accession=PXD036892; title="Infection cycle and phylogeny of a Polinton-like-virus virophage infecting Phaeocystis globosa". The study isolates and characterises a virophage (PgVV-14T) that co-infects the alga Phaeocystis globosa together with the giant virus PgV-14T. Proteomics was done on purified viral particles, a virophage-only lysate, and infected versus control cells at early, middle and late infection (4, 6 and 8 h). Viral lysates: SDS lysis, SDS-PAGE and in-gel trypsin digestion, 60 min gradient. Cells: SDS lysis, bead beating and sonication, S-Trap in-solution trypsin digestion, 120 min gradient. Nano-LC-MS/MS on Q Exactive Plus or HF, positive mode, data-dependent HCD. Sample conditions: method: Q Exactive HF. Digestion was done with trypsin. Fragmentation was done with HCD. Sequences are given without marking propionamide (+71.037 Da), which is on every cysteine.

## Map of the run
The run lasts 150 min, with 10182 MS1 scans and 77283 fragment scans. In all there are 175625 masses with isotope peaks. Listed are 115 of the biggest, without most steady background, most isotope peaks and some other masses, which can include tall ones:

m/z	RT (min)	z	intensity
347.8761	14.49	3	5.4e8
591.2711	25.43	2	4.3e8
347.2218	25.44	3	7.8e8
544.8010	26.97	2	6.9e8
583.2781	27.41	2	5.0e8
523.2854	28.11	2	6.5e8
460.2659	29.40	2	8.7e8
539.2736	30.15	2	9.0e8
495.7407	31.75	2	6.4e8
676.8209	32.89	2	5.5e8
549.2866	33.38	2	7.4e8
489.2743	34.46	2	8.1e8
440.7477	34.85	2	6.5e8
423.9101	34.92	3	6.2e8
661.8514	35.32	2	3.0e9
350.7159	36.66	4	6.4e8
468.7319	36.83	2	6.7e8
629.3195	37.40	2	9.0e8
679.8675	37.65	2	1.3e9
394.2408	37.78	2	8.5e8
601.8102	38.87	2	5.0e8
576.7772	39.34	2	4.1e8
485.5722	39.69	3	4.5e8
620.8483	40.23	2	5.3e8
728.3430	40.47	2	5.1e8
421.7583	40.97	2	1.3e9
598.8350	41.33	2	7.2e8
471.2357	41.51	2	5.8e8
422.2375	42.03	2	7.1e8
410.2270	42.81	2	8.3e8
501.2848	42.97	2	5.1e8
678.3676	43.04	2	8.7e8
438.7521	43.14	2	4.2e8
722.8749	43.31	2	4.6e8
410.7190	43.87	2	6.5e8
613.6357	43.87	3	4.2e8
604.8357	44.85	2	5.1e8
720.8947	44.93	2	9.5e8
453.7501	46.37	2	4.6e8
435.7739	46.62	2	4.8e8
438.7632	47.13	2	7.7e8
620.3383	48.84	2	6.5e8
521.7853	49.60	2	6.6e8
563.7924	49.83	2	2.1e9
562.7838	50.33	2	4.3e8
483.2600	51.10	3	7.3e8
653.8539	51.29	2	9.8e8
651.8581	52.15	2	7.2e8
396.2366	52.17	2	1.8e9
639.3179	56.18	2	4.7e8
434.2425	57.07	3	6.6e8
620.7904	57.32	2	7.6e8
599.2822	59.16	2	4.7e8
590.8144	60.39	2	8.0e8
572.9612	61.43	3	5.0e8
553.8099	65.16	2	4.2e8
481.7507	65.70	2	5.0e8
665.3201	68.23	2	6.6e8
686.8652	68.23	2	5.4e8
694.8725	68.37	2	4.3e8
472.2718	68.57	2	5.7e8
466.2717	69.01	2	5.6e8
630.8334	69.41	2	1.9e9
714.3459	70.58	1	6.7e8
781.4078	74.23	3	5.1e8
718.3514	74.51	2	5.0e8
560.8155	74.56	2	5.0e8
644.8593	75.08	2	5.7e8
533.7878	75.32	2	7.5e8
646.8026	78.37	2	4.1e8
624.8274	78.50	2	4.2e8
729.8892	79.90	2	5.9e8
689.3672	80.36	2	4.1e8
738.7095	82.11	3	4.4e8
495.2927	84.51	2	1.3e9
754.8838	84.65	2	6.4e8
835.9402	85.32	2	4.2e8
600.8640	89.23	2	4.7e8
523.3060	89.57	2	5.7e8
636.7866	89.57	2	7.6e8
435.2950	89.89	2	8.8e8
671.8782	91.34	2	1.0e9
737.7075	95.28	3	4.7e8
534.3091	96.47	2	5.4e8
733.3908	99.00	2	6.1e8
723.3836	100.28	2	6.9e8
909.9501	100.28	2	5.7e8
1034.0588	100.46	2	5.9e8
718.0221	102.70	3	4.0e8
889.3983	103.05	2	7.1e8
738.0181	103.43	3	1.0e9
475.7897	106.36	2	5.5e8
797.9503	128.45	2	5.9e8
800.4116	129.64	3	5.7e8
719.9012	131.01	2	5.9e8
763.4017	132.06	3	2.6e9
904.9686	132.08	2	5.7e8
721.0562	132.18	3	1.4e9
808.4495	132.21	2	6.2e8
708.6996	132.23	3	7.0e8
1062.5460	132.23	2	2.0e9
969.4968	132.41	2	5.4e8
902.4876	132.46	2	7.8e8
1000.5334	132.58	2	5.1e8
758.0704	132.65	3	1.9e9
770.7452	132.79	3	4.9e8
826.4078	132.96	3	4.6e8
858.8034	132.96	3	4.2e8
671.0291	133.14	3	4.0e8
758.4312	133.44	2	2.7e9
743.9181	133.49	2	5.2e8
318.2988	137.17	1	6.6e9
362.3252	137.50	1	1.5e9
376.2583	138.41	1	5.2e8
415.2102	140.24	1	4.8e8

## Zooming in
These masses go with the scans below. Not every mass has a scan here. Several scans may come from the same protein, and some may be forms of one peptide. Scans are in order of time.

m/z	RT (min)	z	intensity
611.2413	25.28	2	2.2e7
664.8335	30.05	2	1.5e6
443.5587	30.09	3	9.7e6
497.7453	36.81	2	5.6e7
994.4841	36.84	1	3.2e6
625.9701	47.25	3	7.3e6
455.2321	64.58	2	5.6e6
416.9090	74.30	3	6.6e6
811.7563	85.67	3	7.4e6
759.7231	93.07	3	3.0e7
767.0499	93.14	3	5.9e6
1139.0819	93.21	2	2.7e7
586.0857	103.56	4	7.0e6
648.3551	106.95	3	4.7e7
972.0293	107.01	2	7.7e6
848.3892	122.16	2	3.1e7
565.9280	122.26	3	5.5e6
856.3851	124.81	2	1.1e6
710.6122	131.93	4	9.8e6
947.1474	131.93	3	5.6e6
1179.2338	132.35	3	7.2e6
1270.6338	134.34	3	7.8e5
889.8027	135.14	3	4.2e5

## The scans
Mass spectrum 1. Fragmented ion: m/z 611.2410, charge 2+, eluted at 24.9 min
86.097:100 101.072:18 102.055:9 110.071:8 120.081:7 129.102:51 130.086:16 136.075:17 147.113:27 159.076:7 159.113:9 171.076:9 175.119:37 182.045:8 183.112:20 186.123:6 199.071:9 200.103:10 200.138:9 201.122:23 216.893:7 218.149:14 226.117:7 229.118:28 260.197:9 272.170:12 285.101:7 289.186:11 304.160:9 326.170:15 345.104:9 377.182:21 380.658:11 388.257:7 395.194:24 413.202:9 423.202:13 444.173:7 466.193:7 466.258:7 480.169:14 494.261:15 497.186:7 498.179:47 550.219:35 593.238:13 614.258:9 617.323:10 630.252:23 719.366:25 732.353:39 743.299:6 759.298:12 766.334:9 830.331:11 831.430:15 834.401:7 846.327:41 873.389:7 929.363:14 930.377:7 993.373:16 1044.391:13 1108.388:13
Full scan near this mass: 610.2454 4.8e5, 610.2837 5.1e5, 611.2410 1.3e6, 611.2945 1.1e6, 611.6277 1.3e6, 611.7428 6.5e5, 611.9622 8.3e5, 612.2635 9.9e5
Fragment ions: [(175.119, "y1+ +R"), (304.160, "y2+ +E"), (630.252, "y4+ +YM[Dioxidation]"), (759.298, "y5+ +E"), (846.327, "y6+ +S"), (993.373, "y7+ +M[Oxidation]"), (497.186, "y7++"), (1108.388, "y8+ +D"), (229.118, "b2+ +LD"), (929.363, "y7-CH4SO+"), (1044.391, "y8-CH4SO+"), (201.122, "a2+"), (86.097, "imm L/I"), (102.055, "imm E"), (136.075, "imm Y")]
Suggested sequence: LDM[Oxidation]SEYM[Dioxidation]ER (confidence 90%)
Protein: Clp protease ATP binding subunit (clpC, R9ZTU6, Phaeocystis globosa)

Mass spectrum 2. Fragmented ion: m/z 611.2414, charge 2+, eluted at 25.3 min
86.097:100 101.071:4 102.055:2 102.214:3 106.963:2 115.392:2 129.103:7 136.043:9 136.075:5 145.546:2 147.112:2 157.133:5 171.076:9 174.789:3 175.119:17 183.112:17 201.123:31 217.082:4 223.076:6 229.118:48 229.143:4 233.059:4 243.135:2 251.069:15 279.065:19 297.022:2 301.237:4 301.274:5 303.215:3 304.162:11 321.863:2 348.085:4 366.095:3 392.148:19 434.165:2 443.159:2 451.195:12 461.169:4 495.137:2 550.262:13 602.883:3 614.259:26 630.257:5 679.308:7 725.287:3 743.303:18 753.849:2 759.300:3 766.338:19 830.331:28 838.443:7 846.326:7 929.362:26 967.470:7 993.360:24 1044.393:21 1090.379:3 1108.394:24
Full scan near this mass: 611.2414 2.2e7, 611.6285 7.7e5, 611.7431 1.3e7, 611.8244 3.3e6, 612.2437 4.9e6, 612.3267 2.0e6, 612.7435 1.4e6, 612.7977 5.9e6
Same precursor as scan 1 and at about the same time. A modification may sit on another residue here, which would move the fragments between the two sites. Shared peaks include scan 1's b2+, y1+, y2+, y7+ and y8+.
Fragment ions: [(175.119, "y1+ +R"), (304.162, "y2+ +E"), (451.195, "y3+ +M[Oxidation]"), (614.259, "y4+ +Y"), (743.303, "y5+ +E"), (830.331, "y6+ +S"), (993.360, "y7+ +M[Dioxidation]"), (1108.394, "y8+ +D"), (229.118, "b2+ +LD"), (392.148, "b3+ +M[Dioxidation]"), (434.165, "y3-NH3+"), (550.262, "y4-CH4SO+"), (679.308, "y5-CH4SO+"), (725.287, "y5-H2O+"), (766.338, "y6-CH4SO+"), (929.362, "y7-CH4SO+"), (1044.393, "y8-CH4SO+"), (1090.379, "y8-H2O+"), (461.169, "b4-H2O+"), (201.123, "a2+"), (217.082, "int. SE"), (223.076, "int. M[Dioxidation]S-CO"), (233.059, "int. M[Dioxidation]S-H2O"), (251.069, "int. M[Dioxidation]S"), (279.065, "int. DM[Dioxidation]"), (348.085, "int. DM[Dioxidation]S-H2O"), (366.095, "int. DM[Dioxidation]S"), (495.137, "int. DM[Dioxidation]SE"), (86.097, "imm L/I"), (102.055, "imm E"), (136.075, "imm Y")]
Suggested sequence: LDM[Dioxidation]SEYM[Oxidation]ER (confidence 90%)
Protein: Clp protease ATP binding subunit (clpC, R9ZTU6, Phaeocystis globosa)

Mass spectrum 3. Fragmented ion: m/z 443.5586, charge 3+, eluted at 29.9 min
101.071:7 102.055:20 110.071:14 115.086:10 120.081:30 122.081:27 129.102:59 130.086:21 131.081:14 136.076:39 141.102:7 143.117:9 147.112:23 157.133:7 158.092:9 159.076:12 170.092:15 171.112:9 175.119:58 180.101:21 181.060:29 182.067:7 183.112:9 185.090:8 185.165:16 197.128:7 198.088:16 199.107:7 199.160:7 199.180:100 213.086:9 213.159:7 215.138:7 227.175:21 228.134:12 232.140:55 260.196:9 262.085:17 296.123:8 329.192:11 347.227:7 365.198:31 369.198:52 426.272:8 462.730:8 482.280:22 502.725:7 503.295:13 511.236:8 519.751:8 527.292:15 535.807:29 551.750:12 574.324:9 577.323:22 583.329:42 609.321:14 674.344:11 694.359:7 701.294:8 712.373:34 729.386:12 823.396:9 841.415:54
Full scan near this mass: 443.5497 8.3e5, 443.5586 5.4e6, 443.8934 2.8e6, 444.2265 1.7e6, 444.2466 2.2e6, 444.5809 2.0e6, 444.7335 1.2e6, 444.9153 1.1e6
Fragment ions: [(175.119, "y1+ +R"), (232.140, "y2+ +G"), (369.198, "y3+ +H"), (482.280, "y4+ +L"), (583.329, "y5+ +T"), (712.373, "y6+ +E"), (841.415, "y7+ +E"), (551.750, "y9++ +NM[Oxidation]"), (227.175, "b2+ +LL"), (158.092, "y1-NH3+"), (694.359, "y6-H2O+"), (519.751, "y9-CH4SO++"), (199.180, "a2+"), (197.128, "int. TL-H2O"), (215.138, "int. TL"), (228.134, "int. LN"), (262.085, "int. NM[Oxidation]"), (102.055, "imm E"), (110.071, "imm H")]
Suggested sequence: LLNM[Oxidation]EETLHGR (confidence 99%)
Protein: Clp protease ATP binding subunit (clpC, R9ZTU6, Phaeocystis globosa)

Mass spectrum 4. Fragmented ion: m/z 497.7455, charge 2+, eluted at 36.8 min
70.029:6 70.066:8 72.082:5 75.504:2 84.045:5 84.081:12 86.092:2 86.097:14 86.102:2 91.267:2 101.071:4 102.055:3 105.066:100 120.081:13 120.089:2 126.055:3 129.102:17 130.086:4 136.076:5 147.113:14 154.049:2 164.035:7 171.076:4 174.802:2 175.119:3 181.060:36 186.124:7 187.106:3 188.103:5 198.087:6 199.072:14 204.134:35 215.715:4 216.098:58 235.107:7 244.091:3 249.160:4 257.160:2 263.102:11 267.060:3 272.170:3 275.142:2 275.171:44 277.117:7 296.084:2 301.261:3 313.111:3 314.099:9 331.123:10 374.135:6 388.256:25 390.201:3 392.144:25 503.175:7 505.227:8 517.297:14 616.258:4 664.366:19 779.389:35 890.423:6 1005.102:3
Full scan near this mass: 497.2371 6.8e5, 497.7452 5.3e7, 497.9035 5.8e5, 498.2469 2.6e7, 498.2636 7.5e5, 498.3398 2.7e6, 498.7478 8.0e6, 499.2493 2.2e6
Fragment ions: [(147.113, "y1+ +K"), (204.134, "y2+ +G"), (275.171, "y3+ +A"), (388.256, "y4+ +L"), (517.297, "y5+ +E"), (664.366, "y6+ +F"), (779.389, "y7+ +D"), (390.201, "y7++"), (216.098, "b2+ +SQ"), (331.123, "b3+ +D"), (129.102, "y1-H2O+"), (130.086, "y1-NH3+"), (186.124, "y2-H2O+"), (187.106, "y2-NH3+"), (257.160, "y3-H2O+"), (890.423, "y8-NH3+"), (198.087, "b2-H2O+"), (199.072, "b2-NH3+"), (313.111, "b3-H2O+"), (314.099, "b3-NH3+"), (188.103, "a2+"), (235.107, "int. DF-CO"), (244.091, "int. QD"), (263.102, "int. DF"), (277.117, "int. FE"), (374.135, "int. DFE-H2O"), (392.144, "int. DFE"), (505.227, "int. DFEL"), (84.045, "imm E-H2O"), (84.081, "imm K-NH3"), (86.097, "imm L/I"), (101.071, "imm Q"), (102.055, "imm E"), (120.081, "imm F")]
Suggested sequence: SQDFELAGK (confidence 99%)
Protein: Clp protease ATP binding subunit (clpC, R9ZTU6, Phaeocystis globosa)

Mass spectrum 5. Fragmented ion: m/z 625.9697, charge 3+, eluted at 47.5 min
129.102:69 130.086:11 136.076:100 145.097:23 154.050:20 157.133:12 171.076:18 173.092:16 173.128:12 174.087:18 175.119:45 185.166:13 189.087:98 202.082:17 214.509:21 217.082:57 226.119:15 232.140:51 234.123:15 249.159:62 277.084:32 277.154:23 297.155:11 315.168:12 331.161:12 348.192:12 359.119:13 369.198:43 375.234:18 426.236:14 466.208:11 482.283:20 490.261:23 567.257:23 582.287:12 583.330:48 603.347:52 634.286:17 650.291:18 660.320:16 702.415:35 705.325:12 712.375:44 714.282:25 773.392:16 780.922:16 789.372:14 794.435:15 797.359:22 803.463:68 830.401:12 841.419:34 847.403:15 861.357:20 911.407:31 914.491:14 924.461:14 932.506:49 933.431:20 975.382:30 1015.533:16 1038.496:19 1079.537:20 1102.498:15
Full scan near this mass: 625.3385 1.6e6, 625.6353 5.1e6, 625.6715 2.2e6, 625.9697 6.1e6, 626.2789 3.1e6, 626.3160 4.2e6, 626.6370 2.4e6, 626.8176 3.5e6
Fragment ions: [(175.119, "y1+ +R"), (232.140, "y2+ +G"), (369.198, "y3+ +H"), (482.283, "y4+ +L"), (583.330, "y5+ +T"), (712.375, "y6+ +E"), (841.419, "y7+ +E"), (1102.498, "y9+ +NM[Oxidation]"), (217.082, "b2+ +SE"), (660.320, "b6+"), (1038.496, "y9-CH4SO+"), (189.087, "a2+"), (331.161, "int. SDK")]
Suggested sequence: SESDKLLNM[Oxidation]EETLHGR with an M+1 precursor (confidence 99%)
Protein: Clp protease ATP binding subunit (clpC, R9ZTU6, Phaeocystis globosa)

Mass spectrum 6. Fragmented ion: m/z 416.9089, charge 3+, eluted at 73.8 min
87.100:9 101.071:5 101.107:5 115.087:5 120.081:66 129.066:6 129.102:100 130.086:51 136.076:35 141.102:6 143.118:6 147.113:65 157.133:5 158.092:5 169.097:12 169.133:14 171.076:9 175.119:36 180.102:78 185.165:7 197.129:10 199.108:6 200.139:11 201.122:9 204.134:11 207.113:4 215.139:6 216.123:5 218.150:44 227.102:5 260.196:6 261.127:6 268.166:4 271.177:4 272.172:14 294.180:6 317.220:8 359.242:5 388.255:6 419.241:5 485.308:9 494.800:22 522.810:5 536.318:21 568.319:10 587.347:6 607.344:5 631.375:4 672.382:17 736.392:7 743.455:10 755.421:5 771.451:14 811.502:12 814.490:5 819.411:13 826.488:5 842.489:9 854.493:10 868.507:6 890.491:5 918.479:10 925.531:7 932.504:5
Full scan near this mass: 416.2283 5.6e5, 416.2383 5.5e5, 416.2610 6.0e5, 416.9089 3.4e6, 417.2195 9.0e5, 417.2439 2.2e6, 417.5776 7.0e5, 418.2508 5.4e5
Fragment ions: [(147.113, "y1+ +K"), (218.150, "y2+ +A"), (317.220, "y3+ +V"), (388.255, "y4+ +A"), (485.308, "y5+ +P"), (494.800, "y9++"), (568.319, "y10++ +M[Oxidation]"), (261.127, "b2+ +LM[Oxidation]"), (932.504, "b8+"), (129.102, "y1-H2O+"), (130.086, "y1-NH3+"), (200.139, "y2-H2O+"), (201.122, "y2-NH3+"), (536.318, "y10-CH4SO++"), (197.129, "b2-CH4SO+"), (868.507, "b8-CH4SO+"), (268.166, "int. PAV"), (101.107, "imm K"), (120.081, "imm F")]
Suggested sequence: LM[Oxidation]SFRLPAVAK (confidence 99%)
Protein: Clp protease ATP binding subunit (clpC, R9ZTU6, Phaeocystis globosa)

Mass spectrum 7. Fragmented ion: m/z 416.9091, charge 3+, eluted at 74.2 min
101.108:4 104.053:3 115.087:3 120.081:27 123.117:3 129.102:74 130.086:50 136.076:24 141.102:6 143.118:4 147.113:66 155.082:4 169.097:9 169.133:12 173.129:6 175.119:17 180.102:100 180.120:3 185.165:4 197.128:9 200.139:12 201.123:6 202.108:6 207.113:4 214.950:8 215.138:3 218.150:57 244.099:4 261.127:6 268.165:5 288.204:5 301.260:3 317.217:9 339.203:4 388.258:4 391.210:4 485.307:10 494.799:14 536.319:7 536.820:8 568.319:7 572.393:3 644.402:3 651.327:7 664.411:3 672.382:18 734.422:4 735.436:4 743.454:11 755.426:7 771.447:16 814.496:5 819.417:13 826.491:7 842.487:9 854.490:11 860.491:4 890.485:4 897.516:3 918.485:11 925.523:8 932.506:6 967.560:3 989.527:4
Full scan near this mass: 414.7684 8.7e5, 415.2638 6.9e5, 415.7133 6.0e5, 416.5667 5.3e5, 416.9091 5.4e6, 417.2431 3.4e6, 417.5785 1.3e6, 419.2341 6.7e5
Same precursor as scan 6 and at about the same time. Shared peaks include scan 6's b8+, y1+, y2+, y3+, y4+, y5+, y9++ and y10++.
Fragment ions: [(147.113, "y1+ +K"), (218.150, "y2+ +A"), (317.217, "y3+ +V"), (388.258, "y4+ +A"), (485.307, "y5+ +P"), (494.799, "y9++"), (568.319, "y10++ +M[Oxidation]"), (261.127, "b2+ +LM[Oxidation]"), (651.327, "b5+ +SFR"), (932.506, "b8+ +LPA"), (129.102, "y1-H2O+"), (130.086, "y1-NH3+"), (200.139, "y2-H2O+"), (201.123, "y2-NH3+"), (536.319, "y10-CH4SO++"), (197.128, "b2-CH4SO+"), (268.165, "int. PAV"), (339.203, "int. PAVA"), (391.210, "int. SFR"), (101.108, "imm K"), (104.053, "imm M"), (120.081, "imm F"), (536.820, "y10-CH4SO++ isotope")]
Suggested sequence: LM[Oxidation]SFRLPAVAK (confidence 99%)
Protein: Clp protease ATP binding subunit (clpC, R9ZTU6, Phaeocystis globosa)

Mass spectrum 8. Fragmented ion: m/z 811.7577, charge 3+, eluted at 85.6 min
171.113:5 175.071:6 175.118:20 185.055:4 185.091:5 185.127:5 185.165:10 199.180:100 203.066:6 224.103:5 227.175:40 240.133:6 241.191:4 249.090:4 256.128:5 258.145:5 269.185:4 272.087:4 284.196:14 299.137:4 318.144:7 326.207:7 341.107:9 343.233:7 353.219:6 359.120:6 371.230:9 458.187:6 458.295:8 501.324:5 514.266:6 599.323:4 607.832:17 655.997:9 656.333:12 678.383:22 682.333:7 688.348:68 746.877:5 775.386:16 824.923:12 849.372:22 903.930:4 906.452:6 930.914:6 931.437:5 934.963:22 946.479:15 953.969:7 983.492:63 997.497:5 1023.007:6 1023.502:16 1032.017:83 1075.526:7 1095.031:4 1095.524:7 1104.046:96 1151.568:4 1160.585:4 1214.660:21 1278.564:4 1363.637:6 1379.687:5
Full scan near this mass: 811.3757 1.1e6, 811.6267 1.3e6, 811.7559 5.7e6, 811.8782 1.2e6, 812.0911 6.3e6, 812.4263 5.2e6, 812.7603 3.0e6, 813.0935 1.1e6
Fragment ions: [(175.118, "y1+ +R"), (501.324, "y4+ +AVR"), (1214.660, "y11+"), (607.832, "y11++"), (746.877, "y13++ +YD"), (775.386, "y14++ +G"), (824.923, "y15++ +V"), (906.452, "y16++ +Y"), (934.963, "y17++ +G"), (983.492, "y18++ +P"), (1032.017, "y19++ +P"), (1075.526, "y20++ +S"), (1104.046, "y21++ +G"), (1160.585, "y22++ +I"), (227.175, "b2+ +LI"), (284.196, "b3+ +G"), (371.230, "b4+ +S"), (599.323, "y11-NH3++"), (1023.007, "y19-H2O++"), (1023.502, "y19-NH3++"), (1095.031, "y21-H2O++"), (1095.524, "y21-NH3++"), (353.219, "b4-H2O+"), (199.180, "a2+"), (343.233, "a4+"), (171.113, "int. IG"), (185.091, "int. SP"), (240.133, "int. IGS-H2O"), (258.145, "int. IGS"), (318.144, "int. PGY"), (514.266, "int. PPGYV")]
Suggested sequence: LIGSPPGYVGYDQGGQLTEAVRR (confidence 99%)
Protein: Clp protease ATP binding subunit (clpC, R9ZTU6, Phaeocystis globosa)

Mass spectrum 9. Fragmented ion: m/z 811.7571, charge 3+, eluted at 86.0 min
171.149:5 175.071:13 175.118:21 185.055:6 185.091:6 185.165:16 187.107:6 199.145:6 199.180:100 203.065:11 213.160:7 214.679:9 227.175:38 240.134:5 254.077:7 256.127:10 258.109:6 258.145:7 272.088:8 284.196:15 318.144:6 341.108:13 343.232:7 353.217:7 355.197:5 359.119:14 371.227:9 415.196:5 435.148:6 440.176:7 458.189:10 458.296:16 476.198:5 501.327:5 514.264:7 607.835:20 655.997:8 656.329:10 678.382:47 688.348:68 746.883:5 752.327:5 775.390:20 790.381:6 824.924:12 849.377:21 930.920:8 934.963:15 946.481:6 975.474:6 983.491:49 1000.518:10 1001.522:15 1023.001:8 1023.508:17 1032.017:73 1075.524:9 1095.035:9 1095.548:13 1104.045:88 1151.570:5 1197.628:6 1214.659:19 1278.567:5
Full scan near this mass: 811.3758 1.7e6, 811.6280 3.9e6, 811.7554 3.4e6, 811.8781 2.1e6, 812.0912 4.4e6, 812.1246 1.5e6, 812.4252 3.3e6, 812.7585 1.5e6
The same precursor as scan 8 and at about the same time. Shared peaks include scan 8's y13++, y14++, y15++, y17++, y18++, y19++, y20++ and y21++.
Fragment ions: [(175.118, "y1+ +R"), (501.327, "y4+ +AVR"), (1214.659, "y11+"), (607.835, "y11++"), (746.883, "y13++ +YD"), (775.390, "y14++ +G"), (824.924, "y15++ +V"), (934.963, "y17++ +GY"), (983.491, "y18++ +P"), (1032.017, "y19++ +P"), (1075.524, "y20++ +S"), (1104.045, "y21++ +G"), (227.175, "b2+ +LI"), (284.196, "b3+ +G"), (371.227, "b4+ +S"), (1197.628, "y11-NH3+"), (1023.508, "y19-NH3++"), (1095.035, "y21-H2O++"), (1151.570, "y22-H2O++"), (353.217, "b4-H2O+"), (199.180, "a2+"), (343.232, "a4+"), (185.091, "int. SP"), (240.134, "int. IGS-H2O"), (258.145, "int. IGS"), (318.144, "int. PGY"), (355.197, "int. IGSP"), (415.196, "int. PPGY"), (514.264, "int. PPGYV")]
Suggested sequence: LIGSPPGYVGYDQGGQLTEAVRR (confidence 99%)
Protein: Clp protease ATP binding subunit (clpC, R9ZTU6, Phaeocystis globosa)

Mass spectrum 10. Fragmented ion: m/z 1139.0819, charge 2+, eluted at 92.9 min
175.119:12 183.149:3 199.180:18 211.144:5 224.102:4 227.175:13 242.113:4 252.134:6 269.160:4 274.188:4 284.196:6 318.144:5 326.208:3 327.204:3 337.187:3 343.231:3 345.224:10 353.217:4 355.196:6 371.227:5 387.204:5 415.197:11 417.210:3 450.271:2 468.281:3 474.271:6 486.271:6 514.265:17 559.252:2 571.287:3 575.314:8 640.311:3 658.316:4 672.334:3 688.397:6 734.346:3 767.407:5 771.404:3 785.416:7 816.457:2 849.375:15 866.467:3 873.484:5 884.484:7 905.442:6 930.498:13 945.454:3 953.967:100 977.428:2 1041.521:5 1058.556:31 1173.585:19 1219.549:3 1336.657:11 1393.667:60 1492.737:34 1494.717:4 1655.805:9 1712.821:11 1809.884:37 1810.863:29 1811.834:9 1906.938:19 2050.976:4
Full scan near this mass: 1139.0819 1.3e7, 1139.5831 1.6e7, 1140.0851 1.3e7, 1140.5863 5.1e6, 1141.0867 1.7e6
Relative to scan 9, this peptide measures about 156.10 Da lighter. Shared peaks include scan 9's b2+, b3+, b4+ and y1+. Shifted by that mass, divided by the ion's charge: scan 9's y4+ to 345.224 (y3+ here), y11+ to 1058.556 (y10+ here), y18++ to 905.442 (y17++ here), y19++ to 953.967 (y18++ here).
Fragment ions: [(175.119, "y1+ +R"), (274.188, "y2+ +V"), (345.224, "y3+ +A"), (474.271, "y4+ +E"), (575.314, "y5+ +T"), (688.397, "y6+ +L"), (816.457, "y7+ +Q"), (873.484, "y8+ +G"), (930.498, "y9+ +G"), (1058.556, "y10+ +Q"), (1173.585, "y11+ +D"), (1336.657, "y12+ +Y"), (1393.667, "y13+ +G"), (1492.737, "y14+ +V"), (1655.805, "y15+ +Y"), (1712.821, "y16+ +G"), (1809.884, "y17+ +P"), (905.442, "y17++"), (1906.938, "y18+ +P"), (953.967, "y18++"), (2050.976, "y20+ +GS"), (227.175, "b2+ +LI"), (284.196, "b3+ +G"), (371.227, "b4+ +S"), (468.281, "b5+ +P"), (785.416, "b8+ +PGY"), (884.484, "b9+ +V"), (945.454, "y18-NH3++"), (353.217, "b4-H2O+"), (450.271, "b5-H2O+"), (767.407, "b8-H2O+"), (866.467, "b9-H2O+"), (199.180, "a2+"), (343.231, "a4+"), (224.102, "int. GSP-H2O"), (242.113, "int. GSP"), (252.134, "int. PPG"), (318.144, "int. PGY"), (355.196, "int. IGSP"), (415.197, "int. PPGY"), (417.210, "int. PGYV"), (514.265, "int. PPGYV"), (571.287, "int. PPGYVG")]
Suggested sequence: LIGSPPGYVGYDQGGQLTEAVR (confidence 99%)
Protein: Clp protease ATP binding subunit (clpC, R9ZTU6, Phaeocystis globosa)

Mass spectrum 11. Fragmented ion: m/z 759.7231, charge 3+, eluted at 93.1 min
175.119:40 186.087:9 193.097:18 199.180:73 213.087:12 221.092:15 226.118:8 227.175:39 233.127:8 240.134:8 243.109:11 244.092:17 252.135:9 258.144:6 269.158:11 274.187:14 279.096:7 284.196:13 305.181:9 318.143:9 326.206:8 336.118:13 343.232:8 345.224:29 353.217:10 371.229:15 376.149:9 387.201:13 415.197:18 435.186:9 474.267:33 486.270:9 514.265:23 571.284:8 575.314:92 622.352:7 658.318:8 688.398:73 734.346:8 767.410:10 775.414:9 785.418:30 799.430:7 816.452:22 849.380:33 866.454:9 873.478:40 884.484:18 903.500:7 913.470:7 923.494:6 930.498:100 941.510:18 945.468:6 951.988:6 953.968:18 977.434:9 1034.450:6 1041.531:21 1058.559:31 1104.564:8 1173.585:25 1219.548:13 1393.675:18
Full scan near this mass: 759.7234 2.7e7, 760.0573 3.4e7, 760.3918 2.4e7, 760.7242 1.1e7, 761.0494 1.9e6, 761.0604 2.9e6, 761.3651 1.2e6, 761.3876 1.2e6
Same neutral mass as scan 10, at another charge and at about the same time. Shared peaks include that scan's y6+, y7+, y8+, y9+, y10+, y11+, y13+ and y18++.
Fragment ions: [(175.119, "y1+ +R"), (274.187, "y2+ +V"), (345.224, "y3+ +A"), (474.267, "y4+ +E"), (575.314, "y5+ +T"), (688.398, "y6+ +L"), (816.452, "y7+ +Q"), (873.478, "y8+ +G"), (930.498, "y9+ +G"), (1058.559, "y10+ +Q"), (1173.585, "y11+ +D"), (1393.675, "y13+ +GY"), (953.968, "y18++"), (227.175, "b2+ +LI"), (284.196, "b3+ +G"), (371.229, "b4+ +S"), (622.352, "b7+ +PPG"), (785.418, "b8+ +Y"), (884.484, "b9+ +V"), (941.510, "b10+ +G"), (1104.564, "b11+ +Y"), (799.430, "y7-NH3+"), (913.470, "y9-NH3+"), (1041.531, "y10-NH3+"), (353.217, "b4-H2O+"), (767.410, "b8-H2O+"), (923.494, "b10-H2O+"), (199.180, "a2+"), (343.232, "a4+"), (186.087, "int. QG"), (193.097, "int. GY-CO"), (221.092, "int. GY"), (240.134, "int. IGS-H2O"), (243.109, "int. QGG"), (244.092, "int. DQ"), (252.135, "int. PPG"), (258.144, "int. IGS"), (279.096, "int. YD"), (318.143, "int. PGY"), (336.118, "int. GYD"), (415.197, "int. PPGY"), (435.186, "int. VGYD"), (514.265, "int. PPGYV"), (571.284, "int. PPGYVG")]
Suggested sequence: LIGSPPGYVGYDQGGQLTEAVR (confidence 99%)
Protein: Clp protease ATP binding subunit (clpC, R9ZTU6, Phaeocystis globosa)

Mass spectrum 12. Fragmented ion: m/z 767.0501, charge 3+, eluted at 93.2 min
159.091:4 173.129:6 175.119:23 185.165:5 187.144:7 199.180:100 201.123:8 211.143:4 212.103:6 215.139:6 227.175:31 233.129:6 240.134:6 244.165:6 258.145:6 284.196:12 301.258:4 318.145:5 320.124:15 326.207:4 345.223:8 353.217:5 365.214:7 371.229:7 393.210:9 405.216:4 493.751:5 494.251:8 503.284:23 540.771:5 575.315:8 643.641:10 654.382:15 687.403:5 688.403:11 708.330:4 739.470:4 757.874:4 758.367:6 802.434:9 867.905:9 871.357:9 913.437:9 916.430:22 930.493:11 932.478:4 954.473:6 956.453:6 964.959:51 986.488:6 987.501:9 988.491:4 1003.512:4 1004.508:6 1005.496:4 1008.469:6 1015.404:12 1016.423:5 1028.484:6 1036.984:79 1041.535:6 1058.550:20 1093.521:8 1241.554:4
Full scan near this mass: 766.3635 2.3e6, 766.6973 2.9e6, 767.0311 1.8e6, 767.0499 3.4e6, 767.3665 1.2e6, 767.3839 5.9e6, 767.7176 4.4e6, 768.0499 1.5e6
Against scan 10, this peptide measures about 21.98 Da heavier. Recurring here: scan 10's b3+, b4+, y1+, y3+, y5+, y6+, y9+ and y10+. Shifted by that mass, divided by the ion's charge: scan 10's y17++ to 916.430, y18++ to 964.959.
Fragment ions: [(175.119, "y1+ +R"), (345.223, "y3+ +AV"), (575.315, "y5+ +TE"), (688.403, "y6+ +L"), (930.493, "y9+ +GGQ"), (1058.550, "y10+ +Q"), (708.330, "y13++ +GYD[Cation:Na]"), (867.905, "y16++ +GYV"), (916.430, "y17++ +P"), (964.959, "y18++ +P"), (1008.469, "y19++ +S"), (1036.984, "y20++ +G"), (1093.521, "y21++ +I"), (227.175, "b2+ +LI"), (284.196, "b3+ +G"), (371.229, "b4+ +S"), (1041.535, "y10-NH3+"), (956.453, "y18-NH3++"), (1028.484, "y20-NH3++"), (353.217, "b4-H2O+"), (199.180, "a2+"), (187.144, "int. LT-CO"), (215.139, "int. LT"), (240.134, "int. IGS-H2O"), (258.145, "int. IGS"), (318.145, "int. PGY")]
Suggested sequence: LIGSPPGYVGYDQGGQLTEAVR and a sodium ion in place of a proton (+21.982 Da), position not fixed by the fragments (confidence 90%)
Protein: Clp protease ATP binding subunit (clpC, R9ZTU6, Phaeocystis globosa)

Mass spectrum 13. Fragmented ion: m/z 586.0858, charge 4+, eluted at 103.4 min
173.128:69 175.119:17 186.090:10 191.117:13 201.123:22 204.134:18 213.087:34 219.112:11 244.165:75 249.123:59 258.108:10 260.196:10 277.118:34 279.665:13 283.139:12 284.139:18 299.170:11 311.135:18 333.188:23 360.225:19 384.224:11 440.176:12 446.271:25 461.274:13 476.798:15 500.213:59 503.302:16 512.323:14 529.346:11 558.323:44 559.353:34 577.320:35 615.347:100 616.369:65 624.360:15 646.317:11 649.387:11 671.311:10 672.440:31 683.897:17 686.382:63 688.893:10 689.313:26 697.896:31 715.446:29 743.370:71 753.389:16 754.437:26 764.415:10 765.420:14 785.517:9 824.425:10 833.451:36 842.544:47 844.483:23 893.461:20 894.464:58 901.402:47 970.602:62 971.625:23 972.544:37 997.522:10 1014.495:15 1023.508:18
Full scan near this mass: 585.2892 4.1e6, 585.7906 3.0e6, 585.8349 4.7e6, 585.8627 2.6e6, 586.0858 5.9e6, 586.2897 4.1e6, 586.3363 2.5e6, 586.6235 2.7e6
Fragment ions: [(204.134, "y2+ +GK"), (360.225, "y4+ +GV"), (461.274, "y5+ +T"), (558.323, "y6+ +P"), (279.665, "y6++"), (615.347, "y7+ +G"), (686.382, "y8+ +A"), (833.451, "y9+ +F"), (512.323, "b5+"), (624.360, "b12++"), (697.896, "b13++ +F"), (754.437, "b14++ +I"), (503.302, "b14+++"), (299.170, "y7-H2O++"), (688.893, "b13-H2O++")]
Suggested sequence: VGLKNPNRPIASFIFAGPTGVGK with an M+1 precursor (confidence 90%)
Protein: Clp protease ATP binding subunit (clpC, R9ZTU6, Phaeocystis globosa)

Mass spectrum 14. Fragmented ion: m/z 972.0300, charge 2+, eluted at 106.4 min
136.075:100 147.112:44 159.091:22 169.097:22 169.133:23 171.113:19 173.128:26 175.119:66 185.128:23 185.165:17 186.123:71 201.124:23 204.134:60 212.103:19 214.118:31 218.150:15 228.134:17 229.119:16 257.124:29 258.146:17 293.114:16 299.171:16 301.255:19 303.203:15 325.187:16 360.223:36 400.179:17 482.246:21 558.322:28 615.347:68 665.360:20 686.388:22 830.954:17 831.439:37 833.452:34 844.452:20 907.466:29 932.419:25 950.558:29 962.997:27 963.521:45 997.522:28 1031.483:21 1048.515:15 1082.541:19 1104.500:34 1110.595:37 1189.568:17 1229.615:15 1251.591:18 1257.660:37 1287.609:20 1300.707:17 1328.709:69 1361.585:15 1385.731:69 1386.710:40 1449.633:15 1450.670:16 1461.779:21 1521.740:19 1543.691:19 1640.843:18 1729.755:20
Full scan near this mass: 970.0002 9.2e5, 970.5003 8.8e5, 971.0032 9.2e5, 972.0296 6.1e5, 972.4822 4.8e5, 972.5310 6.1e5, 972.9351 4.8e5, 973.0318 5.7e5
Fragment ions: [(147.112, "y1+ +K"), (204.134, "y2+ +G"), (303.203, "y3+ +V"), (360.223, "y4+ +G"), (558.322, "y6+ +PT"), (615.347, "y7+ +G"), (686.388, "y8+ +A"), (833.452, "y9+ +F"), (212.103, "b2+ +NP"), (482.246, "b4+ +NR"), (997.522, "b9+"), (1110.595, "b10+ +I"), (1257.660, "b11+ +F"), (1328.709, "b12+ +A"), (1385.731, "b13+ +G"), (1640.843, "b16+ +PTG"), (186.123, "y2-H2O+"), (1300.707, "a12+"), (963.521, "parent-NH3++"), (214.118, "int. GVG"), (258.146, "int. TGV")]
Suggested sequence: NPNRPIASFIFAGPTGVGK (confidence 99%)
Protein: Clp protease ATP binding subunit (clpC, R9ZTU6, Phaeocystis globosa)

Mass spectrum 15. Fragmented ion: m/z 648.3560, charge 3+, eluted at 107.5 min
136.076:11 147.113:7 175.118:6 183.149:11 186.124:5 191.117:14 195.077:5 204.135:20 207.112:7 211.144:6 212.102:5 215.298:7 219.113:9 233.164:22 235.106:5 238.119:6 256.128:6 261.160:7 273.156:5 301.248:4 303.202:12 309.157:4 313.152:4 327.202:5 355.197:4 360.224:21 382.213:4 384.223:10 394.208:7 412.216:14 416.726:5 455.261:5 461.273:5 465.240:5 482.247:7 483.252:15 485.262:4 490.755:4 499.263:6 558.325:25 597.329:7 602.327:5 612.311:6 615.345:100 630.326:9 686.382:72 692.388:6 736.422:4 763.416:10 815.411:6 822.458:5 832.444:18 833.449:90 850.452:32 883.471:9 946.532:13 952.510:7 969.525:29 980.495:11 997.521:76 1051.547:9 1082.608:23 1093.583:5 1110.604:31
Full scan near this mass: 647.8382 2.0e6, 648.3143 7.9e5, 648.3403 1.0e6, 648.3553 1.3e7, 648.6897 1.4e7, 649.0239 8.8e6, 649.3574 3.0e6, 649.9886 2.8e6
Same neutral mass as scan 14, at another charge. Recurring here: that scan's y1+, y2+, y3+, y4+, y6+, y7+, y8+ and y9+.
Fragment ions: [(147.113, "y1+ +K"), (204.135, "y2+ +G"), (303.202, "y3+ +V"), (360.224, "y4+ +G"), (461.273, "y5+ +T"), (558.325, "y6+ +P"), (615.345, "y7+ +G"), (686.382, "y8+ +A"), (833.449, "y9+ +F"), (946.532, "y10+ +I"), (212.102, "b2+ +NP"), (482.247, "b4+ +NR"), (692.388, "b6+ +PI"), (763.416, "b7+ +A"), (382.213, "b7++"), (850.452, "b8+ +S"), (997.521, "b9+ +F"), (499.263, "b9++"), (1110.604, "b10+ +I"), (186.124, "y2-H2O+"), (597.329, "y7-H2O+"), (195.077, "b2-NH3+"), (832.444, "b8-H2O+"), (416.726, "b8-H2O++"), (980.495, "b9-NH3+"), (490.755, "b9-NH3++"), (822.458, "a8+"), (969.525, "a9+"), (1082.608, "a10+"), (183.149, "int. PI-CO"), (191.117, "int. FA-CO"), (207.112, "int. SF-CO"), (211.144, "int. PI"), (219.113, "int. FA"), (233.164, "int. FI-CO"), (235.106, "int. SF"), (238.119, "int. GPT-H2O"), (256.128, "int. GPT"), (261.160, "int. FI"), (313.152, "int. GPTG"), (355.197, "int. PTGV"), (412.216, "int. PTGVG")]
Suggested sequence: NPNRPIASFIFAGPTGVGK (confidence 99%)
Protein: Clp protease ATP binding subunit (clpC, R9ZTU6, Phaeocystis globosa)

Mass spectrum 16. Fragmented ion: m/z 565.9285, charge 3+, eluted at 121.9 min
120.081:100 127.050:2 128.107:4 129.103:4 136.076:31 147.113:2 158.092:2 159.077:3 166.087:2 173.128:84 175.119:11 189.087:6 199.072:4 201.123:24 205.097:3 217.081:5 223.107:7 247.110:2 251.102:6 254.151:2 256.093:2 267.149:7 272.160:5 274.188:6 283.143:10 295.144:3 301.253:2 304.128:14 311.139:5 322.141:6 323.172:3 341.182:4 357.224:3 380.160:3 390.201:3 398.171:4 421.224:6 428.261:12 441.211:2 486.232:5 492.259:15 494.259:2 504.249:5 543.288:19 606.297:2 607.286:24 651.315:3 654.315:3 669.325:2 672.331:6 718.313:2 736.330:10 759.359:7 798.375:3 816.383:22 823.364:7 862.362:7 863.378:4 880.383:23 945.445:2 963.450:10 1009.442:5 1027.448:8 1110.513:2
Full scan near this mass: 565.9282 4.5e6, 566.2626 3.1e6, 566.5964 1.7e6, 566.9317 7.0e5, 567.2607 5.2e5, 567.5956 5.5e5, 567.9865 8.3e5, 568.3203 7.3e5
Fragment ions: [(175.119, "y1+ +R"), (274.188, "y2+ +V"), (421.224, "y3+ +M[Oxidation]"), (492.259, "y4+ +A"), (607.286, "y5+ +D"), (736.330, "y6+ +E"), (823.364, "y7+ +S"), (880.383, "y8+ +G"), (1027.448, "y9+ +F"), (201.123, "b2+ +SL"), (272.160, "b3+ +A"), (669.325, "b6+ +SYF"), (816.383, "b7+ +F"), (158.092, "y1-NH3+"), (357.224, "y3-CH4SO+"), (428.261, "y4-CH4SO+"), (543.288, "y5-CH4SO+"), (295.144, "y5-H2O++"), (672.331, "y6-CH4SO+"), (718.313, "y6-H2O+"), (759.359, "y7-CH4SO+"), (862.362, "y8-H2O+"), (963.450, "y9-CH4SO+"), (1009.442, "y9-H2O+"), (254.151, "b3-H2O+"), (341.182, "b4-H2O+"), (504.249, "b5-H2O+"), (651.315, "b6-H2O+"), (798.375, "b7-H2O+"), (173.128, "a2+"), (159.077, "int. AS"), (189.087, "int. SE-CO"), (199.072, "int. SE-H2O"), (205.097, "int. FG"), (217.081, "int. SE"), (223.107, "int. SY-CO"), (247.110, "int. M[Oxidation]V"), (251.102, "int. SY"), (283.143, "int. YF-CO"), (304.128, "int. ASY-H2O"), (311.139, "int. YF"), (322.141, "int. ASY"), (380.160, "int. SYF-H2O"), (398.171, "int. SYF"), (120.081, "imm F"), (136.076, "imm Y")]
Suggested sequence: SLASYFFGSEDAM[Oxidation]VR (confidence 99%)
Protein: Clp protease ATP binding subunit (clpC, R9ZTU6, Phaeocystis globosa)

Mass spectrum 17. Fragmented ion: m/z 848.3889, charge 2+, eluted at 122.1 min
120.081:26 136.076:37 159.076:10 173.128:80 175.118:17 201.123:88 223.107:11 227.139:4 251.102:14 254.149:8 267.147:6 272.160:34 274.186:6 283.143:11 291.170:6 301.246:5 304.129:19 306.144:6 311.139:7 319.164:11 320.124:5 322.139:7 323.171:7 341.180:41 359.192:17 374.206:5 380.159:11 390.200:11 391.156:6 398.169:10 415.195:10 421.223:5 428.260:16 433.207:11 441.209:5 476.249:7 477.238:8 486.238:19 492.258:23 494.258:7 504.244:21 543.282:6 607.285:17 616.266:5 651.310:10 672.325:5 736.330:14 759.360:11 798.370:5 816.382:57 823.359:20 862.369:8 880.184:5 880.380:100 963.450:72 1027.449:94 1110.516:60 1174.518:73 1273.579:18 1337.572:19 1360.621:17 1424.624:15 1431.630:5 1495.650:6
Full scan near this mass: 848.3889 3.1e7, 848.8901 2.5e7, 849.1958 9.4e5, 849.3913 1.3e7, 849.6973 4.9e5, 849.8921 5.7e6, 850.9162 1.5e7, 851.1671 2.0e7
Same neutral mass as scan 16, in a different charge state and at about the same time. The peaks in common include that scan's y2+, y3+, y4+, y5+, y6+, y7+, y8+ and y9+.
Fragment ions: [(175.118, "y1+ +R"), (274.186, "y2+ +V"), (421.223, "y3+ +M[Oxidation]"), (492.258, "y4+ +A"), (607.285, "y5+ +D"), (736.330, "y6+ +E"), (823.359, "y7+ +S"), (880.380, "y8+ +G"), (1027.449, "y9+ +F"), (1174.518, "y10+ +F"), (1337.572, "y11+ +Y"), (1424.624, "y12+ +S"), (1495.650, "y13+ +A"), (201.123, "b2+ +SL"), (272.160, "b3+ +A"), (359.192, "b4+ +S"), (428.260, "y4-CH4SO+"), (672.325, "y6-CH4SO+"), (759.360, "y7-CH4SO+"), (816.382, "y8-CH4SO+"), (862.369, "y8-H2O+"), (963.450, "y9-CH4SO+"), (1110.516, "y10-CH4SO+"), (1273.579, "y11-CH4SO+"), (1360.621, "y12-CH4SO+"), (254.149, "b3-H2O+"), (341.180, "b4-H2O+"), (504.244, "b5-H2O+"), (651.310, "b6-H2O+"), (173.128, "a2+"), (159.076, "int. AS"), (223.107, "int. SY-CO"), (251.102, "int. SY"), (283.143, "int. YF-CO"), (304.129, "int. ASY-H2O"), (311.139, "int. YF"), (322.139, "int. ASY"), (380.159, "int. SYF-H2O"), (398.169, "int. SYF"), (120.081, "imm F"), (136.076, "imm Y")]
Suggested sequence: SLASYFFGSEDAM[Oxidation]VR (confidence 99%)
Protein: Clp protease ATP binding subunit (clpC, R9ZTU6, Phaeocystis globosa)

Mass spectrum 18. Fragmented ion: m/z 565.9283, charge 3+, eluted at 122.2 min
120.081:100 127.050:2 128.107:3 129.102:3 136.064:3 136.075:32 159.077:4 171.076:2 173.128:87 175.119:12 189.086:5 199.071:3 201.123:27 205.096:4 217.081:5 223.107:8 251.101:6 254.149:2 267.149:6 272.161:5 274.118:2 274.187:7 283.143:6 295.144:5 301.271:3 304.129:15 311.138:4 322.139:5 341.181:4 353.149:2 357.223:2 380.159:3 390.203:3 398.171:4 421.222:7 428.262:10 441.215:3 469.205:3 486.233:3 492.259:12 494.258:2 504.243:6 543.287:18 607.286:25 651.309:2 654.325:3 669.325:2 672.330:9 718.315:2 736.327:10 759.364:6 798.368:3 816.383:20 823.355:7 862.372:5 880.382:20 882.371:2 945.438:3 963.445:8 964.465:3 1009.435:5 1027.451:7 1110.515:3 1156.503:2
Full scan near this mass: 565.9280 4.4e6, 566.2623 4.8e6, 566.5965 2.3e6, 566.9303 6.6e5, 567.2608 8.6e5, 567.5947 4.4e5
Same neutral mass as scan 17, in a different charge state and at about the same time. The peaks in common include that scan's y2+, y3+, y4+, y5+, y6+, y7+, y8+ and y9+.
Fragment ions: [(175.119, "y1+ +R"), (274.187, "y2+ +V"), (421.222, "y3+ +M[Oxidation]"), (492.259, "y4+ +A"), (607.286, "y5+ +D"), (736.327, "y6+ +E"), (823.355, "y7+ +S"), (880.382, "y8+ +G"), (1027.451, "y9+ +F"), (201.123, "b2+ +SL"), (272.161, "b3+ +A"), (669.325, "b6+ +SYF"), (816.383, "b7+ +F"), (357.223, "y3-CH4SO+"), (428.262, "y4-CH4SO+"), (543.287, "y5-CH4SO+"), (295.144, "y5-H2O++"), (672.330, "y6-CH4SO+"), (718.315, "y6-H2O+"), (759.364, "y7-CH4SO+"), (862.372, "y8-H2O+"), (963.445, "y9-CH4SO+"), (1009.435, "y9-H2O+"), (1110.515, "y10-CH4SO+"), (1156.503, "y10-H2O+"), (254.149, "b3-H2O+"), (341.181, "b4-H2O+"), (504.243, "b5-H2O+"), (651.309, "b6-H2O+"), (173.128, "a2+"), (159.077, "int. AS"), (189.086, "int. SE-CO"), (199.071, "int. SE-H2O"), (205.096, "int. FG"), (217.081, "int. SE"), (223.107, "int. SY-CO"), (251.101, "int. SY"), (283.143, "int. YF-CO"), (304.129, "int. ASY-H2O"), (311.138, "int. YF"), (322.139, "int. ASY"), (380.159, "int. SYF-H2O"), (398.171, "int. SYF"), (469.205, "int. ASYF"), (120.081, "imm F"), (136.075, "imm Y")]
Suggested sequence: SLASYFFGSEDAM[Oxidation]VR (confidence 99%)
Protein: Clp protease ATP binding subunit (clpC, R9ZTU6, Phaeocystis globosa)

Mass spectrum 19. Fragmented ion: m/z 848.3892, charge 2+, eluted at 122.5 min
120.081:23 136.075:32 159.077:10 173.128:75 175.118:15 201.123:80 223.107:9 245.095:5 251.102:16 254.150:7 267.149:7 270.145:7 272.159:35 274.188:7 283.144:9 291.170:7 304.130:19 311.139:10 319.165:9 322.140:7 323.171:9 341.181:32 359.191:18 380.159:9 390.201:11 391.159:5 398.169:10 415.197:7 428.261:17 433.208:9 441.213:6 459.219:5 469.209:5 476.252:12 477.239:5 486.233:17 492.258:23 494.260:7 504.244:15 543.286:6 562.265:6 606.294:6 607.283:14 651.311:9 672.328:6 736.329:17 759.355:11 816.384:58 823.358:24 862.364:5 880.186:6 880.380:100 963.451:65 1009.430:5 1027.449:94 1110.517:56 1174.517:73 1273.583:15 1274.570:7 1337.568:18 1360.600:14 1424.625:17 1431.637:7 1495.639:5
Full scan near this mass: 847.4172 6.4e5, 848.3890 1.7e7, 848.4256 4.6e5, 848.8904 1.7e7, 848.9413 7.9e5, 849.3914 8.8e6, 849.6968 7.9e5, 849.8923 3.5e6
The same neutral mass as scan 16, in a different charge state. Shared peaks include scan 16's y1+, y2+, y4+, y5+, y6+, y7+, y8+ and y9+.
Fragment ions: [(175.118, "y1+ +R"), (274.188, "y2+ +V"), (492.258, "y4+ +AM[Oxidation]"), (607.283, "y5+ +D"), (736.329, "y6+ +E"), (823.358, "y7+ +S"), (880.380, "y8+ +G"), (1027.449, "y9+ +F"), (1174.517, "y10+ +F"), (1337.568, "y11+ +Y"), (1495.639, "y13+ +AS"), (201.123, "b2+ +SL"), (272.159, "b3+ +A"), (359.191, "b4+ +S"), (816.384, "b7+ +YFF"), (428.261, "y4-CH4SO+"), (543.286, "y5-CH4SO+"), (672.328, "y6-CH4SO+"), (759.355, "y7-CH4SO+"), (862.364, "y8-H2O+"), (963.451, "y9-CH4SO+"), (1009.430, "y9-H2O+"), (1110.517, "y10-CH4SO+"), (1273.583, "y11-CH4SO+"), (254.150, "b3-H2O+"), (341.181, "b4-H2O+"), (504.244, "b5-H2O+"), (651.311, "b6-H2O+"), (173.128, "a2+"), (159.077, "int. AS"), (223.107, "int. SY-CO"), (251.102, "int. SY"), (283.144, "int. YF-CO"), (304.130, "int. ASY-H2O"), (311.139, "int. YF"), (322.140, "int. ASY"), (380.159, "int. SYF-H2O"), (398.169, "int. SYF"), (469.209, "int. ASYF"), (120.081, "imm F"), (136.075, "imm Y")]
Suggested sequence: SLASYFFGSEDAM[Oxidation]VR (confidence 99%)
Protein: Clp protease ATP binding subunit (clpC, R9ZTU6, Phaeocystis globosa)

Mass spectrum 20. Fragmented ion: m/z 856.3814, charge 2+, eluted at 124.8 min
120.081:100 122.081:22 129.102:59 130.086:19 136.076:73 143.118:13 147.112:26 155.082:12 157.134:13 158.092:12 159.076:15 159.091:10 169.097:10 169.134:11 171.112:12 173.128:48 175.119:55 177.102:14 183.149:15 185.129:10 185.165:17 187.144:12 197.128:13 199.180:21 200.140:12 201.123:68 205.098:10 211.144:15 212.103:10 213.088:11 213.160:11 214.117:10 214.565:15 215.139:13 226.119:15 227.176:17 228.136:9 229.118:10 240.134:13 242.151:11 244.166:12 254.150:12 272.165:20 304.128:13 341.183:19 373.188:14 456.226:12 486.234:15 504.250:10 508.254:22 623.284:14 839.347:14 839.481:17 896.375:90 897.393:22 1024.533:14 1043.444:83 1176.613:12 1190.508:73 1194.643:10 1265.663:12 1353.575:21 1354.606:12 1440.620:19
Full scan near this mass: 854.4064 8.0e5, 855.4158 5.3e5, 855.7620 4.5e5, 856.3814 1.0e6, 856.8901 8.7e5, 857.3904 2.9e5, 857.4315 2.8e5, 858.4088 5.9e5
Against scan 19, the neutral mass is about 15.98 Da heavier. Recurring here: that scan's b2+, b3+ and y1+. Shifted by that mass: scan 19's y4+ to 508.254, y7+ to 839.347, y8+ to 896.375, y9+ to 1043.444, y10+ to 1190.508.
Fragment ions: [(175.119, "y1+ +R"), (508.254, "y4+ +AM[Dioxidation]V"), (623.284, "y5+ +D"), (839.347, "y7+ +SE"), (896.375, "y8+ +G"), (1043.444, "y9+ +F"), (1190.508, "y10+ +F"), (1353.575, "y11+ +Y"), (1440.620, "y12+ +S"), (201.123, "b2+ +SL"), (272.165, "b3+ +A"), (158.092, "y1-NH3+"), (254.150, "b3-H2O+"), (341.183, "b4-H2O+"), (504.250, "b5-H2O+"), (173.128, "a2+"), (244.166, "a3+"), (157.134, "int. LA-CO"), (159.076, "int. AS"), (177.102, "int. FG-CO"), (185.129, "int. LA"), (205.098, "int. FG"), (120.081, "imm F"), (136.076, "imm Y")]
Suggested sequence: SLASYFFGSEDAM[Dioxidation]VR (confidence 85%)
Protein: Clp protease ATP binding subunit (clpC, R9ZTU6, Phaeocystis globosa)

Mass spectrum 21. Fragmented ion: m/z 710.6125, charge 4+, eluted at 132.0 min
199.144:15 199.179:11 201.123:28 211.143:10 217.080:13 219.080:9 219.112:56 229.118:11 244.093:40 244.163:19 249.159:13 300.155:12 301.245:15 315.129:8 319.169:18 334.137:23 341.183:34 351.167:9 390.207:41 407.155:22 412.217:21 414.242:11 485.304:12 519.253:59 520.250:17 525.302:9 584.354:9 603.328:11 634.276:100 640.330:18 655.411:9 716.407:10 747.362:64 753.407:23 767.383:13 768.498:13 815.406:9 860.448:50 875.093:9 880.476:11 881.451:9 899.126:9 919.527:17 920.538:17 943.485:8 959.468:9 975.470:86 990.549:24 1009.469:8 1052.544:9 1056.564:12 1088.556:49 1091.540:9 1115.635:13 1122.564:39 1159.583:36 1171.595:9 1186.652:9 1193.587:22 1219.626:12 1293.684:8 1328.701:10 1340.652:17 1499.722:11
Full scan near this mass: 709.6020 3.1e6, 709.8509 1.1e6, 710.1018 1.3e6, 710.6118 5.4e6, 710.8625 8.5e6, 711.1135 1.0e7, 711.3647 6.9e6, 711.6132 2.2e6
Fragment ions: [(319.169, "y3+ +GSR"), (390.207, "y4+ +A"), (519.253, "y5+ +E"), (634.276, "y6+ +D"), (747.362, "y7+ +I"), (860.448, "y8+ +L"), (975.470, "y9+ +D"), (1088.556, "y10+ +I"), (1159.583, "y11+ +A"), (880.476, "y16++"), (219.112, "b2+ +FA"), (334.137, "b3+ +D"), (1340.652, "b11+"), (201.123, "int. ID-CO"), (211.143, "int. LP"), (229.118, "int. ID"), (244.093, "int. DQ"), (300.155, "int. IAD"), (315.129, "int. ADQ"), (341.183, "int. PDK"), (407.155, "int. DQY"), (412.217, "int. PDKA"), (525.302, "int. PDKAI"), (640.330, "int. PDKAID")]
Suggested sequence: FADQYIADRFLPDKAIDLIDEAGSR (confidence 99%)
Protein: Clp protease ATP binding subunit (clpC, R9ZTU6, Phaeocystis globosa)

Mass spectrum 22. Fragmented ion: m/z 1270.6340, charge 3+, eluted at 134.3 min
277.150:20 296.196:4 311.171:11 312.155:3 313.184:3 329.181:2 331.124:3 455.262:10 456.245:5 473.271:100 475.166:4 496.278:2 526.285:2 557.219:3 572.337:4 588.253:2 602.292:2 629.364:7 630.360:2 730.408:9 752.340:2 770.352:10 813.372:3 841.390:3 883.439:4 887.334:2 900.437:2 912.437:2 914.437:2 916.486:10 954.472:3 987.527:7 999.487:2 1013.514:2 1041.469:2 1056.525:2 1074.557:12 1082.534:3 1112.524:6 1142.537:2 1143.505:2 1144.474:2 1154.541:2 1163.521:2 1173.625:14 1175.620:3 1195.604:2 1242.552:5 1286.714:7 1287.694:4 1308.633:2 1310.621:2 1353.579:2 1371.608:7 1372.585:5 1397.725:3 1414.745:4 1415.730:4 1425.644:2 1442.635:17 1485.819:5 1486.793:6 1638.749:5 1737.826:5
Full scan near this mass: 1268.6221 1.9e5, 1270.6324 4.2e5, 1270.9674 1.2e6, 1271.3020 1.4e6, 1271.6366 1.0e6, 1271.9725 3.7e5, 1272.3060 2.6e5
Fragment ions: [(473.271, "y4+"), (572.337, "y5+ +V"), (629.364, "y6+ +G"), (730.408, "y7+ +T"), (916.486, "y8+ +W"), (987.527, "y9+ +A"), (1074.557, "y10+ +S"), (1173.625, "y11+ +V"), (1286.714, "y12+ +I"), (1414.745, "y13+ +Q"), (1485.819, "y14+ +A"), (331.124, "b4+"), (887.334, "b9+"), (1143.505, "b11+ +QK"), (1242.552, "b12+ +V"), (1371.608, "b13+ +E"), (1442.635, "b14+ +A"), (770.352, "b15++ +P"), (1638.749, "b16+ +V"), (1737.826, "b17+ +V"), (455.262, "y4-H2O+"), (456.245, "y4-NH3+"), (1397.725, "y13-NH3+"), (1175.620, "y22-H2O++"), (1353.579, "b13-H2O+"), (1154.541, "b22-NH3++"), (1310.621, "b25-NH3++"), (296.196, "int. PVV"), (313.184, "int. IAQ"), (475.166, "int. TEED"), (526.285, "int. PVVTE"), (557.219, "int. PTDQD")]
Suggested sequence: GGDTPTDQDQKVEAPVVTEEDIAQIVSAWTGVP[Oxidation]VNK (confidence 55%)
Protein: Clp protease ATP binding subunit (clpC, R9ZTU6, Phaeocystis globosa), if the peptide is right

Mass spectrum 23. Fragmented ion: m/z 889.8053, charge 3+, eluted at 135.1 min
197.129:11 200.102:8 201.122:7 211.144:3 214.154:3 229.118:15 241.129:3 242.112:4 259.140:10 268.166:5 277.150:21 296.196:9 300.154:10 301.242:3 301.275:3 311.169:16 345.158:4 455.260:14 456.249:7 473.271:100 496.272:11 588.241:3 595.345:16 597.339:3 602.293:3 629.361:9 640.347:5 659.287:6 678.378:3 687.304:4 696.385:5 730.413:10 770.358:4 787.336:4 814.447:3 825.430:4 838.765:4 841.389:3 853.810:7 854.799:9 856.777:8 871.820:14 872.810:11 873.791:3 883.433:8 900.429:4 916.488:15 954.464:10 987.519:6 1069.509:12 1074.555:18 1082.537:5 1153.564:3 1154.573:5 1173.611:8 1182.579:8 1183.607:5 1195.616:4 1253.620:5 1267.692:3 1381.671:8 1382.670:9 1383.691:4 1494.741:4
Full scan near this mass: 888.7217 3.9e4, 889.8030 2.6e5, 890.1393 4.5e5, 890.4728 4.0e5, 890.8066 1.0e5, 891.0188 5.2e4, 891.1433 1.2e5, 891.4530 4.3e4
Fragment ions: [(473.271, "y4+"), (629.361, "y6+ +GV"), (730.413, "y7+ +T"), (916.488, "y8+ +W"), (987.519, "y9+ +A"), (1074.555, "y10+ +S"), (1173.611, "y11+ +V"), (856.777, "y24+++"), (229.118, "b2+ +VE"), (300.154, "b3+ +A"), (496.272, "b5+ +PV"), (595.345, "b6+ +V"), (696.385, "b7+ +T"), (825.430, "b8+ +E"), (954.464, "b9+ +E"), (1069.509, "b10+ +D"), (1182.579, "b11+ +I"), (1253.620, "b12+ +A"), (1381.671, "b13+ +Q"), (1494.741, "b14+ +I"), (455.260, "y4-H2O+"), (456.249, "y4-NH3+"), (678.378, "b7-H2O+"), (201.122, "a2+"), (197.129, "int. PV"), (200.102, "int. AQ"), (268.166, "int. APV"), (296.196, "int. PVV"), (1382.670, "b13+ isotope")]
Suggested sequence: VEAPVVTEEDIAQIVSAWTGVP[Oxidation]VNK (confidence 30%)
Protein: Clp protease ATP binding subunit (clpC, R9ZTU6, Phaeocystis globosa), if the peptide is right

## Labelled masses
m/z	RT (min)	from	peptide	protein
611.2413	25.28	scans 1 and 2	LDM[Dioxidation]SEYM[Oxidation]ER	clpC
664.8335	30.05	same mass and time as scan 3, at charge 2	LLNM[Oxidation]EETLHGR	clpC
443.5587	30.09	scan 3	LLNM[Oxidation]EETLHGR	clpC
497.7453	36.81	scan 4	SQDFELAGK	clpC
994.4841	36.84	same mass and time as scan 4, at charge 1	SQDFELAGK	clpC
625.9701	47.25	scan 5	SESDKLLNM[Oxidation]EETLHGR with an M+1 precursor	clpC
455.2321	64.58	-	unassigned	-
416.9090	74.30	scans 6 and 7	LM[Oxidation]SFRLPAVAK	clpC
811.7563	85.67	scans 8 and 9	LIGSPPGYVGYDQGGQLTEAVRR	clpC
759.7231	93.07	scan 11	LIGSPPGYVGYDQGGQLTEAVR	clpC
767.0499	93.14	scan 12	LIGSPPGYVGYDQGGQLTEAVR with a sodium ion in place of a proton (+21.982 Da) (unlocalised)	clpC
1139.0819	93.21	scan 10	LIGSPPGYVGYDQGGQLTEAVR	clpC
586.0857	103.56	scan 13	VGLKNPNRPIASFIFAGPTGVGK with an M+1 precursor	clpC
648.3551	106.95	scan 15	NPNRPIASFIFAGPTGVGK	clpC
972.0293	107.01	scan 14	NPNRPIASFIFAGPTGVGK	clpC
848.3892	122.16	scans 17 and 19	SLASYFFGSEDAM[Oxidation]VR	clpC
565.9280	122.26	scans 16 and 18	SLASYFFGSEDAM[Oxidation]VR	clpC
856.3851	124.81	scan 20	SLASYFFGSEDAM[Dioxidation]VR	clpC
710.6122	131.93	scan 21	FADQYIADRFLPDKAIDLIDEAGSR	clpC
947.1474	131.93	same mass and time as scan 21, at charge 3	FADQYIADRFLPDKAIDLIDEAGSR	clpC
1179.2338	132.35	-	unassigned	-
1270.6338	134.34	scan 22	GGDTPTDQDQKVEAPVVTEEDIAQIVSAWTGVP[Oxidation]VNK (uncertain)	clpC, if the peptide is right
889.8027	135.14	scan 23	VEAPVVTEEDIAQIVSAWTGVP[Oxidation]VNK (only a guess)	clpC, if the peptide is right

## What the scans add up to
- Scans 1, 2, 3, 4, 5, 6, 7, 8, 9, 10, 11, 12, 13, 14, 15, 16, 17, 18, 19, 20 and 21: 11 peptides of Clp protease ATP binding subunit (clpC, R9ZTU6, Phaeocystis globosa). These scans cover residues 376-400, 403-413, 432-440, 500-515, 535-557, 563-586 and 592-614 of its 830 residues. Scans 22 and 23 may belong here too.